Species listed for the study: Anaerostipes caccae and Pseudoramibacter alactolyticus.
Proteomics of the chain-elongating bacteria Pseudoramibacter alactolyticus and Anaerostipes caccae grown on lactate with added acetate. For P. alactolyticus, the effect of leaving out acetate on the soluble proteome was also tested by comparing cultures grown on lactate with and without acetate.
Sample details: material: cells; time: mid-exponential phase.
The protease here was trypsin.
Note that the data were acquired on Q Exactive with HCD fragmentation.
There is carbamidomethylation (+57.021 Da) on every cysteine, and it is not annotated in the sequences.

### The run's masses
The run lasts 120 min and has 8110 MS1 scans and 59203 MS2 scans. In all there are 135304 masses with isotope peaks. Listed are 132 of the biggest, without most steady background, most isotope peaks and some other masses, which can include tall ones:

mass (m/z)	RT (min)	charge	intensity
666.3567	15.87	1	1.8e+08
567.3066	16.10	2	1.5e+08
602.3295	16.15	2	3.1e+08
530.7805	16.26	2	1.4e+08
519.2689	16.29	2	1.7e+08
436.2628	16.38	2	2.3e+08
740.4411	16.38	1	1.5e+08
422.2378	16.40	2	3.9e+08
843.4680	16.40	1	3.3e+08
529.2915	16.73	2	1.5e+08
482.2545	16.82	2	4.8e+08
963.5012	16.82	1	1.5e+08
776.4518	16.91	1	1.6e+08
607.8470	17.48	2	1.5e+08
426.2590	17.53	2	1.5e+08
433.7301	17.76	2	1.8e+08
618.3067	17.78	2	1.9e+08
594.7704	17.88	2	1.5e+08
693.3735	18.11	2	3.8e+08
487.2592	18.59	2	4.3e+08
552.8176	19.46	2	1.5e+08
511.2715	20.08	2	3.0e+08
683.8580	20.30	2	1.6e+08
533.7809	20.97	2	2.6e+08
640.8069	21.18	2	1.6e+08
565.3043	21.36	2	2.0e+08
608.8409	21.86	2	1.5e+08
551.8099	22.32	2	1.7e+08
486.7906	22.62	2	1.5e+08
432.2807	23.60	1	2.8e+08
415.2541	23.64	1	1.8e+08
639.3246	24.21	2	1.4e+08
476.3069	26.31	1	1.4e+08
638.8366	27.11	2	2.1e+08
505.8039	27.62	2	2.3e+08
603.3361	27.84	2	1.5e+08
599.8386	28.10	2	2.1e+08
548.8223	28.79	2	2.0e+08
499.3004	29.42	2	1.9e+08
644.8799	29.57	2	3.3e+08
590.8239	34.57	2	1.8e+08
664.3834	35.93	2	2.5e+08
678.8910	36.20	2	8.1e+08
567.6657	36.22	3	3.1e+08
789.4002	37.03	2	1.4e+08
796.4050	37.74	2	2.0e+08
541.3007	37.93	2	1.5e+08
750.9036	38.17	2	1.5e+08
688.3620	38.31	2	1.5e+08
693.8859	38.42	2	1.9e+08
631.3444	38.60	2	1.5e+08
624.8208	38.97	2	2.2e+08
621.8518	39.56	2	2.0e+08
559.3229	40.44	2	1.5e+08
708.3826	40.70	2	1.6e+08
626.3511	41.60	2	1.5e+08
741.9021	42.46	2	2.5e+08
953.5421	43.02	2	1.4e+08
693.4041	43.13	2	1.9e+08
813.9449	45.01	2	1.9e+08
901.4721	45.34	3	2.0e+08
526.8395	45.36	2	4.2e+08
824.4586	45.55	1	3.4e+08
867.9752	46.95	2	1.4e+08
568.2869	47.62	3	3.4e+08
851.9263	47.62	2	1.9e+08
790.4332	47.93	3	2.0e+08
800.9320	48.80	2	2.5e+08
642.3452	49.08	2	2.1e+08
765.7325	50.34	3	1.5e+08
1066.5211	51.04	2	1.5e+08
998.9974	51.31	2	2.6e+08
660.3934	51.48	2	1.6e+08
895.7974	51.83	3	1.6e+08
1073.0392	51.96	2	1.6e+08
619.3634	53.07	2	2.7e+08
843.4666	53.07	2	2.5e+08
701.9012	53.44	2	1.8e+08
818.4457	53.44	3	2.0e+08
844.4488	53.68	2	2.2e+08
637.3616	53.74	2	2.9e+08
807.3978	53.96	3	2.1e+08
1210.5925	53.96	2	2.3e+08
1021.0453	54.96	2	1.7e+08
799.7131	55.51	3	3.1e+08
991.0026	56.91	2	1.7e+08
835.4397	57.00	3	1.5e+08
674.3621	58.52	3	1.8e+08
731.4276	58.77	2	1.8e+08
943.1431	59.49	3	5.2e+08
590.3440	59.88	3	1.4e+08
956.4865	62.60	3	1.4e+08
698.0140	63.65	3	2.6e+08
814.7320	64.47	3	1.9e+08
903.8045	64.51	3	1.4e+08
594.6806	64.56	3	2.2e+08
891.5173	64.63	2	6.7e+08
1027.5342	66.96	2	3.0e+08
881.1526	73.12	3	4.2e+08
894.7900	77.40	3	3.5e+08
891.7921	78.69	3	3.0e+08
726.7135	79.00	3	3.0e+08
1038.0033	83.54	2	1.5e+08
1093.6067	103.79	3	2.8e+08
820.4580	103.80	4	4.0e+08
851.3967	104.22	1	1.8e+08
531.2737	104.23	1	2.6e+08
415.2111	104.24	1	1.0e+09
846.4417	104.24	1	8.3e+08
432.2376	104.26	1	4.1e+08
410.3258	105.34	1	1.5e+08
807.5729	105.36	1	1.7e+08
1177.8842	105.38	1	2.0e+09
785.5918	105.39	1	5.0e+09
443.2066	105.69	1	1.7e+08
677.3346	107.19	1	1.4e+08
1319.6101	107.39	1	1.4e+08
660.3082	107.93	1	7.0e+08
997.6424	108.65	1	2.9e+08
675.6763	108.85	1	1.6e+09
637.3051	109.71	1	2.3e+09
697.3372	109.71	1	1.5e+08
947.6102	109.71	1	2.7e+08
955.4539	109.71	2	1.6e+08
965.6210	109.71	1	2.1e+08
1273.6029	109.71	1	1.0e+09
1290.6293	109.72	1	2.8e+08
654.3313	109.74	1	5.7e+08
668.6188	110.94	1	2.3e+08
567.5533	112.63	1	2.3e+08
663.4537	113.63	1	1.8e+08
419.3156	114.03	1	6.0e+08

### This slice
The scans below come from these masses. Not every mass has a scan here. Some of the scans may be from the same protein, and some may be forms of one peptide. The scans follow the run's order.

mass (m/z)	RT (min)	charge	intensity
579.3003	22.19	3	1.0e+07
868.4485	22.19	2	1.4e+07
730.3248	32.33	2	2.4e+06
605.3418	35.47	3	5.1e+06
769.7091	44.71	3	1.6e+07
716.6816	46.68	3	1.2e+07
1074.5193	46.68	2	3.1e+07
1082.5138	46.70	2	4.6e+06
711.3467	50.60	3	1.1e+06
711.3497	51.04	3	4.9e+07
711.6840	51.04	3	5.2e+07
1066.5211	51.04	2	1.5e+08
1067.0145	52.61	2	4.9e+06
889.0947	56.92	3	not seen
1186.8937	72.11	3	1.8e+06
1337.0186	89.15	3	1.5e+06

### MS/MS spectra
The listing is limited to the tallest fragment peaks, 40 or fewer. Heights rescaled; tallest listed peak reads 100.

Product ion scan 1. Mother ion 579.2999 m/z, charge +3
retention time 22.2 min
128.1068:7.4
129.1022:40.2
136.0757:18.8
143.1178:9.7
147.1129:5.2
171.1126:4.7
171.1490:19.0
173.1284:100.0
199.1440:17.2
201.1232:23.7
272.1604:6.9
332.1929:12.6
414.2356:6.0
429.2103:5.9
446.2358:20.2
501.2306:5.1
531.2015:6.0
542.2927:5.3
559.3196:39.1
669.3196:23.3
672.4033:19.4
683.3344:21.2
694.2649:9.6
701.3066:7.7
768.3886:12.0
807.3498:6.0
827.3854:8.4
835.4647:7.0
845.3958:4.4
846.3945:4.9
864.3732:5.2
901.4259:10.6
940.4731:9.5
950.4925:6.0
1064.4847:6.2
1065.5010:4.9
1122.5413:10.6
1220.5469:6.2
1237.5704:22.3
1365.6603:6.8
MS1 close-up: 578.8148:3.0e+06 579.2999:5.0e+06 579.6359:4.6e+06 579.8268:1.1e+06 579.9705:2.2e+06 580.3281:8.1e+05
Peaks accounted for:
| m/z | ion |
|---|---|
| 147.1129 | y1 |
| 332.1929 | y3 |
| 446.2358 | y4 |
| 559.3196 | y5 |
| 672.4033 | y6 |
| 835.4647 | y7 |
| 950.4925 | y8 |
| 1122.5413 | y10 |
| 1237.5704 | y11 |
| 1365.6603 | y12 |
| 683.3344 | y12²⁺ |
| 768.3886 | y14²⁺ |
| 201.1232 | b2 |
| 272.1604 | b3 |
| 901.4259 | b9 |
| 1064.4847 | b10 |
| 129.1022 | y1-H2O |
| 429.2103 | y4-NH3 |
| 542.2927 | y5-NH3 |
| 1220.5469 | y11-NH3 |
| 173.1284 | a2 |
| 143.1178 | int VA-CO |
| 171.1126 | int VA |
| 414.2356 | int AVKD |
| 136.0757 | immonium Y |
Putative peptide: TVAVKDGDDYILNGQK
How sure: 0.99

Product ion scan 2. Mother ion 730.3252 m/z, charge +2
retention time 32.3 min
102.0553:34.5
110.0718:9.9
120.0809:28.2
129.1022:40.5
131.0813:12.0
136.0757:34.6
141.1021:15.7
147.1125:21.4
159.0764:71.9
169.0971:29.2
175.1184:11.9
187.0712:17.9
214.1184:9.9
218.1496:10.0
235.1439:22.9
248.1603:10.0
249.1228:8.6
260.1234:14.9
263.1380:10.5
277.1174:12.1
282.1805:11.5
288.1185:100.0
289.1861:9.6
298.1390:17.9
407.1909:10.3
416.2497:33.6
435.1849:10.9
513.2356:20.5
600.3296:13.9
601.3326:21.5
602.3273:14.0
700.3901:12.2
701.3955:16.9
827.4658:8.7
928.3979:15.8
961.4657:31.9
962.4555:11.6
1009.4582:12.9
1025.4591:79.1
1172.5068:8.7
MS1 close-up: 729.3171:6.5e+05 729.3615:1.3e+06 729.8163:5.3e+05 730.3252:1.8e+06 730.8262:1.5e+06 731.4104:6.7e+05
Peaks accounted for:
| m/z | ion |
|---|---|
| 147.1125 | y1 |
| 218.1496 | y2 |
| 289.1861 | y3 |
| 928.3979 | y8 |
| 1025.4591 | y9 |
| 513.2356 | y9²⁺ |
| 159.0764 | b2 |
| 288.1185 | b3 |
| 435.1849 | b4 |
| 129.1022 | y1-H2O |
| 961.4657 | y9-CH4SO |
| 131.0813 | a2 |
| 260.1234 | a3 |
| 407.1909 | a4 |
| 141.1021 | int PA-CO |
| 169.0971 | int PA |
| 187.0712 | int GE |
| 249.1228 | int EF-CO |
| 277.1174 | int EF |
| 298.1390 | int PAE |
| 102.0553 | immonium E |
| 120.0809 | immonium F |
| 136.0757 | immonium Y |
Putative peptide: TGEFPAEM(+15.99)YEAAK
How sure: 0.99

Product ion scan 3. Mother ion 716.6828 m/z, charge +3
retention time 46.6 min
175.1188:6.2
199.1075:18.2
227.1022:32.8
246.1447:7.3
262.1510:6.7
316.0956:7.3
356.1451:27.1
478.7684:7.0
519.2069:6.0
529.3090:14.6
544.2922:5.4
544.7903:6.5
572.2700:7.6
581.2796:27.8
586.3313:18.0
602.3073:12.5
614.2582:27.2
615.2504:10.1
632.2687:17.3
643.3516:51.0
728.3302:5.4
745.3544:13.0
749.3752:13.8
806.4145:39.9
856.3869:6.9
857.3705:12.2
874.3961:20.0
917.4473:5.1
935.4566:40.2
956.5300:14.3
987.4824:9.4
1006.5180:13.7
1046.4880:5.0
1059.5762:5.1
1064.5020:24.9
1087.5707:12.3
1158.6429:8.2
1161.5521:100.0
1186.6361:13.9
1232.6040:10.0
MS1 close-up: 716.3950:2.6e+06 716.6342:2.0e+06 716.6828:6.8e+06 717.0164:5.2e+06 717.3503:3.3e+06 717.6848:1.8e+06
Peaks accounted for:
| m/z | ion |
|---|---|
| 175.1188 | y1 |
| 262.1510 | y2 |
| 529.3090 | y5 |
| 586.3313 | y6 |
| 643.3516 | y7 |
| 806.4145 | y8 |
| 935.4566 | y9 |
| 1064.5020 | y10 |
| 1161.5521 | y11 |
| 581.2796 | y11²⁺ |
| 632.2687 | b6 |
| 745.3544 | b7 |
| 874.3961 | b8 |
| 987.4824 | b9 |
| 917.4473 | y9-H2O |
| 1046.4880 | y10-H2O |
| 572.2700 | y11-H2O²⁺ |
| 316.0956 | b3-H2O |
| 614.2582 | b6-H2O |
| 728.3302 | b7-NH3 |
| 856.3869 | b8-H2O |
| 857.3705 | b8-NH3 |
| 199.1075 | int PE-CO |
| 227.1022 | int PE |
| 356.1451 | int PEE |
| 519.2069 | int PEEY |
Putative peptide: EM(+15.99)GLNALEIPEEYGGPGLSR
How sure: 0.99

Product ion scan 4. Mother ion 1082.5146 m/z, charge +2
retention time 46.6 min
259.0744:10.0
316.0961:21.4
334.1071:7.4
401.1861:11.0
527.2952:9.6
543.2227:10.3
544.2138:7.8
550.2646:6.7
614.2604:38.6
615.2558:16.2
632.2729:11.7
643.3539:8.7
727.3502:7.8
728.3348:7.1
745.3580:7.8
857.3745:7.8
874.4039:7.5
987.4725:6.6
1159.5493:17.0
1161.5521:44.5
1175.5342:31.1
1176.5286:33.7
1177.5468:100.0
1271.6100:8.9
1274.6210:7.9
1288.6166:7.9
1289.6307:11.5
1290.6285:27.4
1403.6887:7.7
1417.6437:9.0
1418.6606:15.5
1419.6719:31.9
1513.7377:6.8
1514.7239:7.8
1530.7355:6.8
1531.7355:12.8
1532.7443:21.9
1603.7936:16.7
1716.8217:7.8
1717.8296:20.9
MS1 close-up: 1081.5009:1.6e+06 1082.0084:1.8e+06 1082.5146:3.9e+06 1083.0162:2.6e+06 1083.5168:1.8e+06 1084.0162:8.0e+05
Peaks accounted for:
| m/z | ion |
|---|---|
| 643.3539 | y7 |
| 1177.5468 | y11 |
| 1290.6285 | y12 |
| 1419.6719 | y13 |
| 1532.7443 | y14 |
| 1603.7936 | y15 |
| 1717.8296 | y16 |
| 334.1071 | b3 |
| 632.2729 | b6 |
| 745.3580 | b7 |
| 874.4039 | b8 |
| 987.4725 | b9 |
| 1159.5493 | y11-H2O |
| 1514.7239 | y14-H2O |
| 259.0744 | b2-H2O |
| 316.0961 | b3-H2O |
| 543.2227 | b5-H2O |
| 544.2138 | b5-NH3 |
| 614.2604 | b6-H2O |
| 615.2558 | b6-NH3 |
| 727.3502 | b7-H2O |
| 728.3348 | b7-NH3 |
| 857.3745 | b8-NH3 |
Putative peptide: EM(+15.99)GLNALEIP(+15.99)EEYGGPGLSR
How sure: 0.20
Competing matches: EM(+15.99)GLNALEIPEEYGGP(+15.99)GLSR (0.15); anything else (0.65)
The fragments leave the site open.

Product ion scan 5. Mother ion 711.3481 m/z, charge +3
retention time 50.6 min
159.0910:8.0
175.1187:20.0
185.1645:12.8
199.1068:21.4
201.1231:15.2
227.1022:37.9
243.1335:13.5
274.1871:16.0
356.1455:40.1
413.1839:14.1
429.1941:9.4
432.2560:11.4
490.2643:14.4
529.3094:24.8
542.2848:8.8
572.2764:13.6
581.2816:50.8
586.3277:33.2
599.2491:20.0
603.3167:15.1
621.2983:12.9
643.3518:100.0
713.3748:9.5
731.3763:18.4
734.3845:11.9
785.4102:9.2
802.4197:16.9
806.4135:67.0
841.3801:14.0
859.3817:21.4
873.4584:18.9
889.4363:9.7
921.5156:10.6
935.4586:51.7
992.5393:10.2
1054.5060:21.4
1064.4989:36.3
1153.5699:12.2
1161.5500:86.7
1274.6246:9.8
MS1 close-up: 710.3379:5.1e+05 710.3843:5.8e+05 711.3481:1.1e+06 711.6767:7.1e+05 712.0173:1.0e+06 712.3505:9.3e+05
Against scan 3, this peptide measures about 16.00 Da lighter. Recurring here: that scan's y5, y6, y7, y8, y9, y10, y11 and y11²⁺.
Peaks accounted for:
| m/z | ion |
|---|---|
| 175.1187 | y1 |
| 432.2560 | y4 |
| 529.3094 | y5 |
| 586.3277 | y6 |
| 643.3518 | y7 |
| 806.4135 | y8 |
| 935.4586 | y9 |
| 1064.4989 | y10 |
| 1161.5500 | y11 |
| 581.2816 | y11²⁺ |
| 1274.6246 | y12 |
| 572.2764 | y11-H2O²⁺ |
| 413.1839 | b4-H2O |
| 599.2491 | b6-NH3 |
| 841.3801 | b8-NH3 |
| 199.1068 | int PE-CO |
| 201.1231 | int LS |
| 227.1022 | int PE |
| 243.1335 | int LE |
| 356.1455 | int PEE |
Putative peptide: EMGLNALEIPEEYGGPGLSR
How sure: 0.99

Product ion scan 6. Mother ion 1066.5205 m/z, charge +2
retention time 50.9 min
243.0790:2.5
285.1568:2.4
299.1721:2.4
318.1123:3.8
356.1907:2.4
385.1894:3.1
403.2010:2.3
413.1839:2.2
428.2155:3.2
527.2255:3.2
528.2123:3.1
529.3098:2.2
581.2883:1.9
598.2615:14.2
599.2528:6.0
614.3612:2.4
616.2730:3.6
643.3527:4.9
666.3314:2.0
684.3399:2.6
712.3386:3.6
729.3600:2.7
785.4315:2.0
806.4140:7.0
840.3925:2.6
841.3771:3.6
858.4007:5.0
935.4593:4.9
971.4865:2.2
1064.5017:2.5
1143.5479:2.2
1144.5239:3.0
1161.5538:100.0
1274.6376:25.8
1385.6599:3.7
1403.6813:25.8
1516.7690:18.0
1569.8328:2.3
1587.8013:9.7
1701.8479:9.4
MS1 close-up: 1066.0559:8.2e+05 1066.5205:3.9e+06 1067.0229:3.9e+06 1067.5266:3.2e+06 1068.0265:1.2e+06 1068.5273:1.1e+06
The same neutral mass as scan 5, in a different charge state and at about the same time. Recurring here: scan 5's y5, y7, y8, y9, y10, y11 and y12.
Peaks accounted for:
| m/z | ion |
|---|---|
| 529.3098 | y5 |
| 643.3527 | y7 |
| 806.4140 | y8 |
| 935.4593 | y9 |
| 1064.5017 | y10 |
| 1161.5538 | y11 |
| 1274.6376 | y12 |
| 1403.6813 | y13 |
| 1516.7690 | y14 |
| 1587.8013 | y15 |
| 1701.8479 | y16 |
| 318.1123 | b3 |
| 616.2730 | b6 |
| 729.3600 | b7 |
| 858.4007 | b8 |
| 971.4865 | b9 |
| 1143.5479 | y11-H2O |
| 1144.5239 | y11-NH3 |
| 1385.6599 | y13-H2O |
| 243.0790 | b2-H2O |
| 413.1839 | b4-H2O |
| 527.2255 | b5-H2O |
| 528.2123 | b5-NH3 |
| 598.2615 | b6-H2O |
| 599.2528 | b6-NH3 |
| 712.3386 | b7-NH3 |
| 840.3925 | b8-H2O |
| 841.3771 | b8-NH3 |
| 285.1568 | int GLN |
| 299.1721 | int LNA |
| 356.1907 | int GLNA |
| 428.2155 | int NALE |
Putative peptide: EMGLNALEIPEEYGGPGLSR
How sure: 0.99

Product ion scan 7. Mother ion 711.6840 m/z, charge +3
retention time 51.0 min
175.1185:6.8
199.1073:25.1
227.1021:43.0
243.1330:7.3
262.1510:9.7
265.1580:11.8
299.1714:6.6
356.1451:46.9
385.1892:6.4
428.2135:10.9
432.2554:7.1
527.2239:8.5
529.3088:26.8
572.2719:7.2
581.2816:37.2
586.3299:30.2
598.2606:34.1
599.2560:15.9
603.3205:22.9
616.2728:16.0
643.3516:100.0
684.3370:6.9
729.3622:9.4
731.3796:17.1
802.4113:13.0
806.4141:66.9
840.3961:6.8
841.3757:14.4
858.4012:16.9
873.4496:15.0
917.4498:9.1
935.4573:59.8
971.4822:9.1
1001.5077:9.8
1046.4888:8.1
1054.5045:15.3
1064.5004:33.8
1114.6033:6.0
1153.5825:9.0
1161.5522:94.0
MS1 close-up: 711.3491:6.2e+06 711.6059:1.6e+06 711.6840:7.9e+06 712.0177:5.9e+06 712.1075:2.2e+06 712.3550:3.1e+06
Peaks accounted for:
| m/z | ion |
|---|---|
| 175.1185 | y1 |
| 262.1510 | y2 |
| 432.2554 | y4 |
| 529.3088 | y5 |
| 265.1580 | y5²⁺ |
| 586.3299 | y6 |
| 643.3516 | y7 |
| 806.4141 | y8 |
| 935.4573 | y9 |
| 1064.5004 | y10 |
| 1161.5522 | y11 |
| 581.2816 | y11²⁺ |
| 616.2728 | b6 |
| 729.3622 | b7 |
| 858.4012 | b8 |
| 971.4822 | b9 |
| 917.4498 | y9-H2O |
| 1046.4888 | y10-H2O |
| 572.2719 | y11-H2O²⁺ |
| 527.2239 | b5-H2O |
| 598.2606 | b6-H2O |
| 840.3961 | b8-H2O |
| 841.3757 | b8-NH3 |
| 199.1073 | int PE-CO |
| 227.1021 | int PE |
| 243.1330 | int LE |
| 299.1714 | int LNA |
| 356.1451 | int PEE |
| 428.2135 | int NALE |
Putative peptide: EMGLNALEIPEEYGGPGLSR isolated at M+1
How sure: 0.99

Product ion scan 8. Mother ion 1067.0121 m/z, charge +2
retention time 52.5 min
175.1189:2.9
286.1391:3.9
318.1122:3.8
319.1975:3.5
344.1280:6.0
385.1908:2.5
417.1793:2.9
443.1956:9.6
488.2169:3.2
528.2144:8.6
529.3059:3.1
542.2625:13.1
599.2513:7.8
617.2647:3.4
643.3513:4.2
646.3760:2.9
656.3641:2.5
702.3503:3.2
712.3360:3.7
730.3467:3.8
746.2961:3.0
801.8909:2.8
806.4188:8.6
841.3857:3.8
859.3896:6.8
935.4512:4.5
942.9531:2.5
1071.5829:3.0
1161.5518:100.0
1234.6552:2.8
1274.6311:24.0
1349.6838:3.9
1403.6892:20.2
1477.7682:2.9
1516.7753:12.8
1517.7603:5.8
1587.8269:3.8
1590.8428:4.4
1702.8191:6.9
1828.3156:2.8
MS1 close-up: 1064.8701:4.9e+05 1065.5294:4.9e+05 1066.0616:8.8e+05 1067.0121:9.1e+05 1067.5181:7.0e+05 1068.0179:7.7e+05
Against scan 6, the neutral mass is about 0.98 Da heavier. Shared peaks include that scan's y7, y8, y9, y11, y12, y13, y14 and y15. Moved by the same mass: that scan's b6 to 617.2647, b7 to 730.3467, b8 to 859.3896, y16 to 1702.8191.
Peaks accounted for:
| m/z | ion |
|---|---|
| 175.1189 | y1 |
| 529.3059 | y5 |
| 643.3513 | y7 |
| 806.4188 | y8 |
| 935.4512 | y9 |
| 1161.5518 | y11 |
| 1274.6311 | y12 |
| 1403.6892 | y13 |
| 702.3503 | y13²⁺ |
| 1516.7753 | y14 |
| 1587.8269 | y15 |
| 1702.8191 | y16 |
| 318.1122 | b3 |
| 617.2647 | b6 |
| 730.3467 | b7 |
| 859.3896 | b8 |
| 528.2144 | b5-H2O |
| 599.2513 | b6-H2O |
| 712.3360 | b7-H2O |
| 841.3857 | b8-H2O |
| 286.1391 | int GLN(+0.98) |
| 417.1793 | int MGLN(+0.98) |
Putative peptide: EMGLN(+0.98)ALEIPEEYGGPGLSR
How sure: 0.99

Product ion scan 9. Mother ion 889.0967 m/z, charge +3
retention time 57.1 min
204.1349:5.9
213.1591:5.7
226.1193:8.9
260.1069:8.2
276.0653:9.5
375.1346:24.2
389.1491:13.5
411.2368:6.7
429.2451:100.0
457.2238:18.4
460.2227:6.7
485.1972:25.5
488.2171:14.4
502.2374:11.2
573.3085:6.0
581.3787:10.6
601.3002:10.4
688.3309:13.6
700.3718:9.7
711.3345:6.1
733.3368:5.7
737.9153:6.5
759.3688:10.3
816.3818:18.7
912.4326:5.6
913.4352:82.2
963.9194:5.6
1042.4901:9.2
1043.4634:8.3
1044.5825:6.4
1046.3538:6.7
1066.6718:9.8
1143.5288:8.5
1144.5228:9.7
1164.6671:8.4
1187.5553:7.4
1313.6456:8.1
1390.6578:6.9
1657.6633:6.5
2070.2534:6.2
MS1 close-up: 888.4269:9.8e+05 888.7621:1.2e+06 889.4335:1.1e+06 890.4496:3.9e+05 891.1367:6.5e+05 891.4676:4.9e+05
Peaks accounted for:
| m/z | ion |
|---|---|
| 204.1349 | y2 |
| 429.2451 | y5 |
| 688.3309 | y8 |
| 759.3688 | y9 |
| 816.3818 | y10 |
| 913.4352 | y11 |
| 457.2238 | y11²⁺ |
| 1042.4901 | y12 |
| 1143.5288 | y13 |
| 1313.6456 | y15 |
| 260.1069 | b2 |
| 375.1346 | b3 |
| 488.2171 | b4 |
| 601.3002 | b5 |
| 700.3718 | b6 |
| 1187.5553 | b12-NH3 |
| 1390.6578 | b14-H2O |
| 460.2227 | a4 |
| 573.3085 | a5 |
| 213.1591 | int LV |
| 226.1193 | int PGA |
| 276.0653 | int CD |
| 389.1491 | int CDI |
| 485.1972 | int PGAGSD |
| 502.2374 | int CDIL |
| 1144.5228 | y13+i |
Putative peptide: VCDILVN(+0.98)GGFGAFGLTEPGAGSDPGAGK isolated at M+1
How sure: 0.75
Competing matches: VCDILVNGGFGAFGLTEPGAGSDPGAGK isolated at M+2 (0.15)
Deamidation and a 13C precursor both add about 1 Da.

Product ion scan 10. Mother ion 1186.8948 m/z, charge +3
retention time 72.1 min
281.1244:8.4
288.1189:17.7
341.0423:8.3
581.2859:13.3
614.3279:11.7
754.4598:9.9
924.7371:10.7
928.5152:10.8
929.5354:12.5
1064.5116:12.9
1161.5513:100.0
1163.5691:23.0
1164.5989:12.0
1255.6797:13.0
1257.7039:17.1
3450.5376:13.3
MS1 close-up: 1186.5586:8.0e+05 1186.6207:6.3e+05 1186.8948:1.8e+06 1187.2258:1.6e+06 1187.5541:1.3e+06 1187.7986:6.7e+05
Peaks accounted for:
| m/z | ion |
|---|---|
| 1064.5116 | y10 |
| 1161.5513 | y11 |
| 581.2859 | y11²⁺ |
| 288.1189 | b3 |
Putative peptide: TGEFPAEMYEAAKEMGLNALEIPEEYGGPGLSR isolated at M+2
How sure: 0.55
Competing matches: anything else (0.45)

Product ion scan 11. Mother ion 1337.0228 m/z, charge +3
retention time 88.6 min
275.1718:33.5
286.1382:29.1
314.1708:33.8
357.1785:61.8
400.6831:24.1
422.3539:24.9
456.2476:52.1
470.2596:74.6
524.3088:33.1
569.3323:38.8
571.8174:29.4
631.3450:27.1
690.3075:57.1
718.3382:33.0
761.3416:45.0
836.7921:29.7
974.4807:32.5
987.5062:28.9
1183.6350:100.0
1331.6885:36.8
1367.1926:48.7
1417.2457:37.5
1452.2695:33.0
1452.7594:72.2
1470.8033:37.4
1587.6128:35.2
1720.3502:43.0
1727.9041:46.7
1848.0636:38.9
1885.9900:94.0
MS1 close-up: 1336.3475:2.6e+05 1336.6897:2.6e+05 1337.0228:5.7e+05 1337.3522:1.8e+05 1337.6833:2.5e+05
Peaks accounted for:
| m/z | ion |
|---|---|
| 275.1718 | y2 |
| 690.3075 | y6 |
| 761.3416 | y7 |
| 987.5062 | y9 |
| 1183.6350 | y11 |
| 314.1708 | b3 |
| 456.2476 | b5 |
| 569.3323 | b6 |
| 974.4807 | b9 |
| 1452.7594 | y14-NH3 |
| 286.1382 | int DVA |
| 357.1785 | int DVAA |
Putative peptide: VDVAALFEEMAVADAGFATTISASGLGTKPVLIAGNEDQK isolated at M+2
How sure: 0.60
Competing matches: anything else (0.40)

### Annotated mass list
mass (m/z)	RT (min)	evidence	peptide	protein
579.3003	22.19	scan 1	TVAVKDGDDYILNGQK	Acyl-CoA dehydrogenase, C-terminal domain protein (E6MHP3)
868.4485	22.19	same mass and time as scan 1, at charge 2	TVAVKDGDDYILNGQK	Acyl-CoA dehydrogenase, C-terminal domain protein (E6MHP3)
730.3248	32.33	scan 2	TGEFPAEM(+15.99)YEAAK	Acyl-CoA dehydrogenase, C-terminal domain protein (E6MHP3)
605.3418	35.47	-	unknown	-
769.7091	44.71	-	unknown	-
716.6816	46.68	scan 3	EM(+15.99)GLNALEIPEEYGGPGLSR	Acyl-CoA dehydrogenase, C-terminal domain protein (E6MHP3)
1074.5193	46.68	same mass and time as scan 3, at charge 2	EM(+15.99)GLNALEIPEEYGGPGLSR	Acyl-CoA dehydrogenase, C-terminal domain protein (E6MHP3)
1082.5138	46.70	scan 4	EM(+15.99)GLNALEIP(+15.99)EEYGGPGLSR (only a guess)	Acyl-CoA dehydrogenase, C-terminal domain protein (E6MHP3), if the peptide is right
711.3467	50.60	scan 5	EMGLNALEIPEEYGGPGLSR	Acyl-CoA dehydrogenase, C-terminal domain protein (E6MHP3)
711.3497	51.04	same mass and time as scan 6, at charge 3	EMGLNALEIPEEYGGPGLSR	Acyl-CoA dehydrogenase, C-terminal domain protein (E6MHP3)
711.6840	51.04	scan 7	EMGLNALEIPEEYGGPGLSR isolated at M+1	Acyl-CoA dehydrogenase, C-terminal domain protein (E6MHP3)
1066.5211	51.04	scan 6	EMGLNALEIPEEYGGPGLSR	Acyl-CoA dehydrogenase, C-terminal domain protein (E6MHP3)
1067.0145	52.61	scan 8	EMGLN(+0.98)ALEIPEEYGGPGLSR	Acyl-CoA dehydrogenase, C-terminal domain protein (E6MHP3)
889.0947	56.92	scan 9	VCDILVN(+0.98)GGFGAFGLTEPGAGSDPGAGK isolated at M+1 (uncertain)	Acyl-CoA dehydrogenase, C-terminal domain protein (E6MHP3)
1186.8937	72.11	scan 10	TGEFPAEMYEAAKEMGLNALEIPEEYGGPGLSR isolated at M+2 (uncertain)	Acyl-CoA dehydrogenase, C-terminal domain protein (E6MHP3), if the peptide is right
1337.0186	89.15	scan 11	VDVAALFEEMAVADAGFATTISASGLGTKPVLIAGNEDQK isolated at M+2 (uncertain)	Acyl-CoA dehydrogenase, C-terminal domain protein (E6MHP3), if the peptide is right

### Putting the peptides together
- Scans 1, 2, 3, 5, 6, 7, 8 and 9: 4 peptides of Acyl-CoA dehydrogenase, C-terminal domain protein (HMP0721_1528, E6MHP3). These scans cover residues 34-66 and 109-152 of its 380 residues. Scans 4, 10 and 11 may belong here too.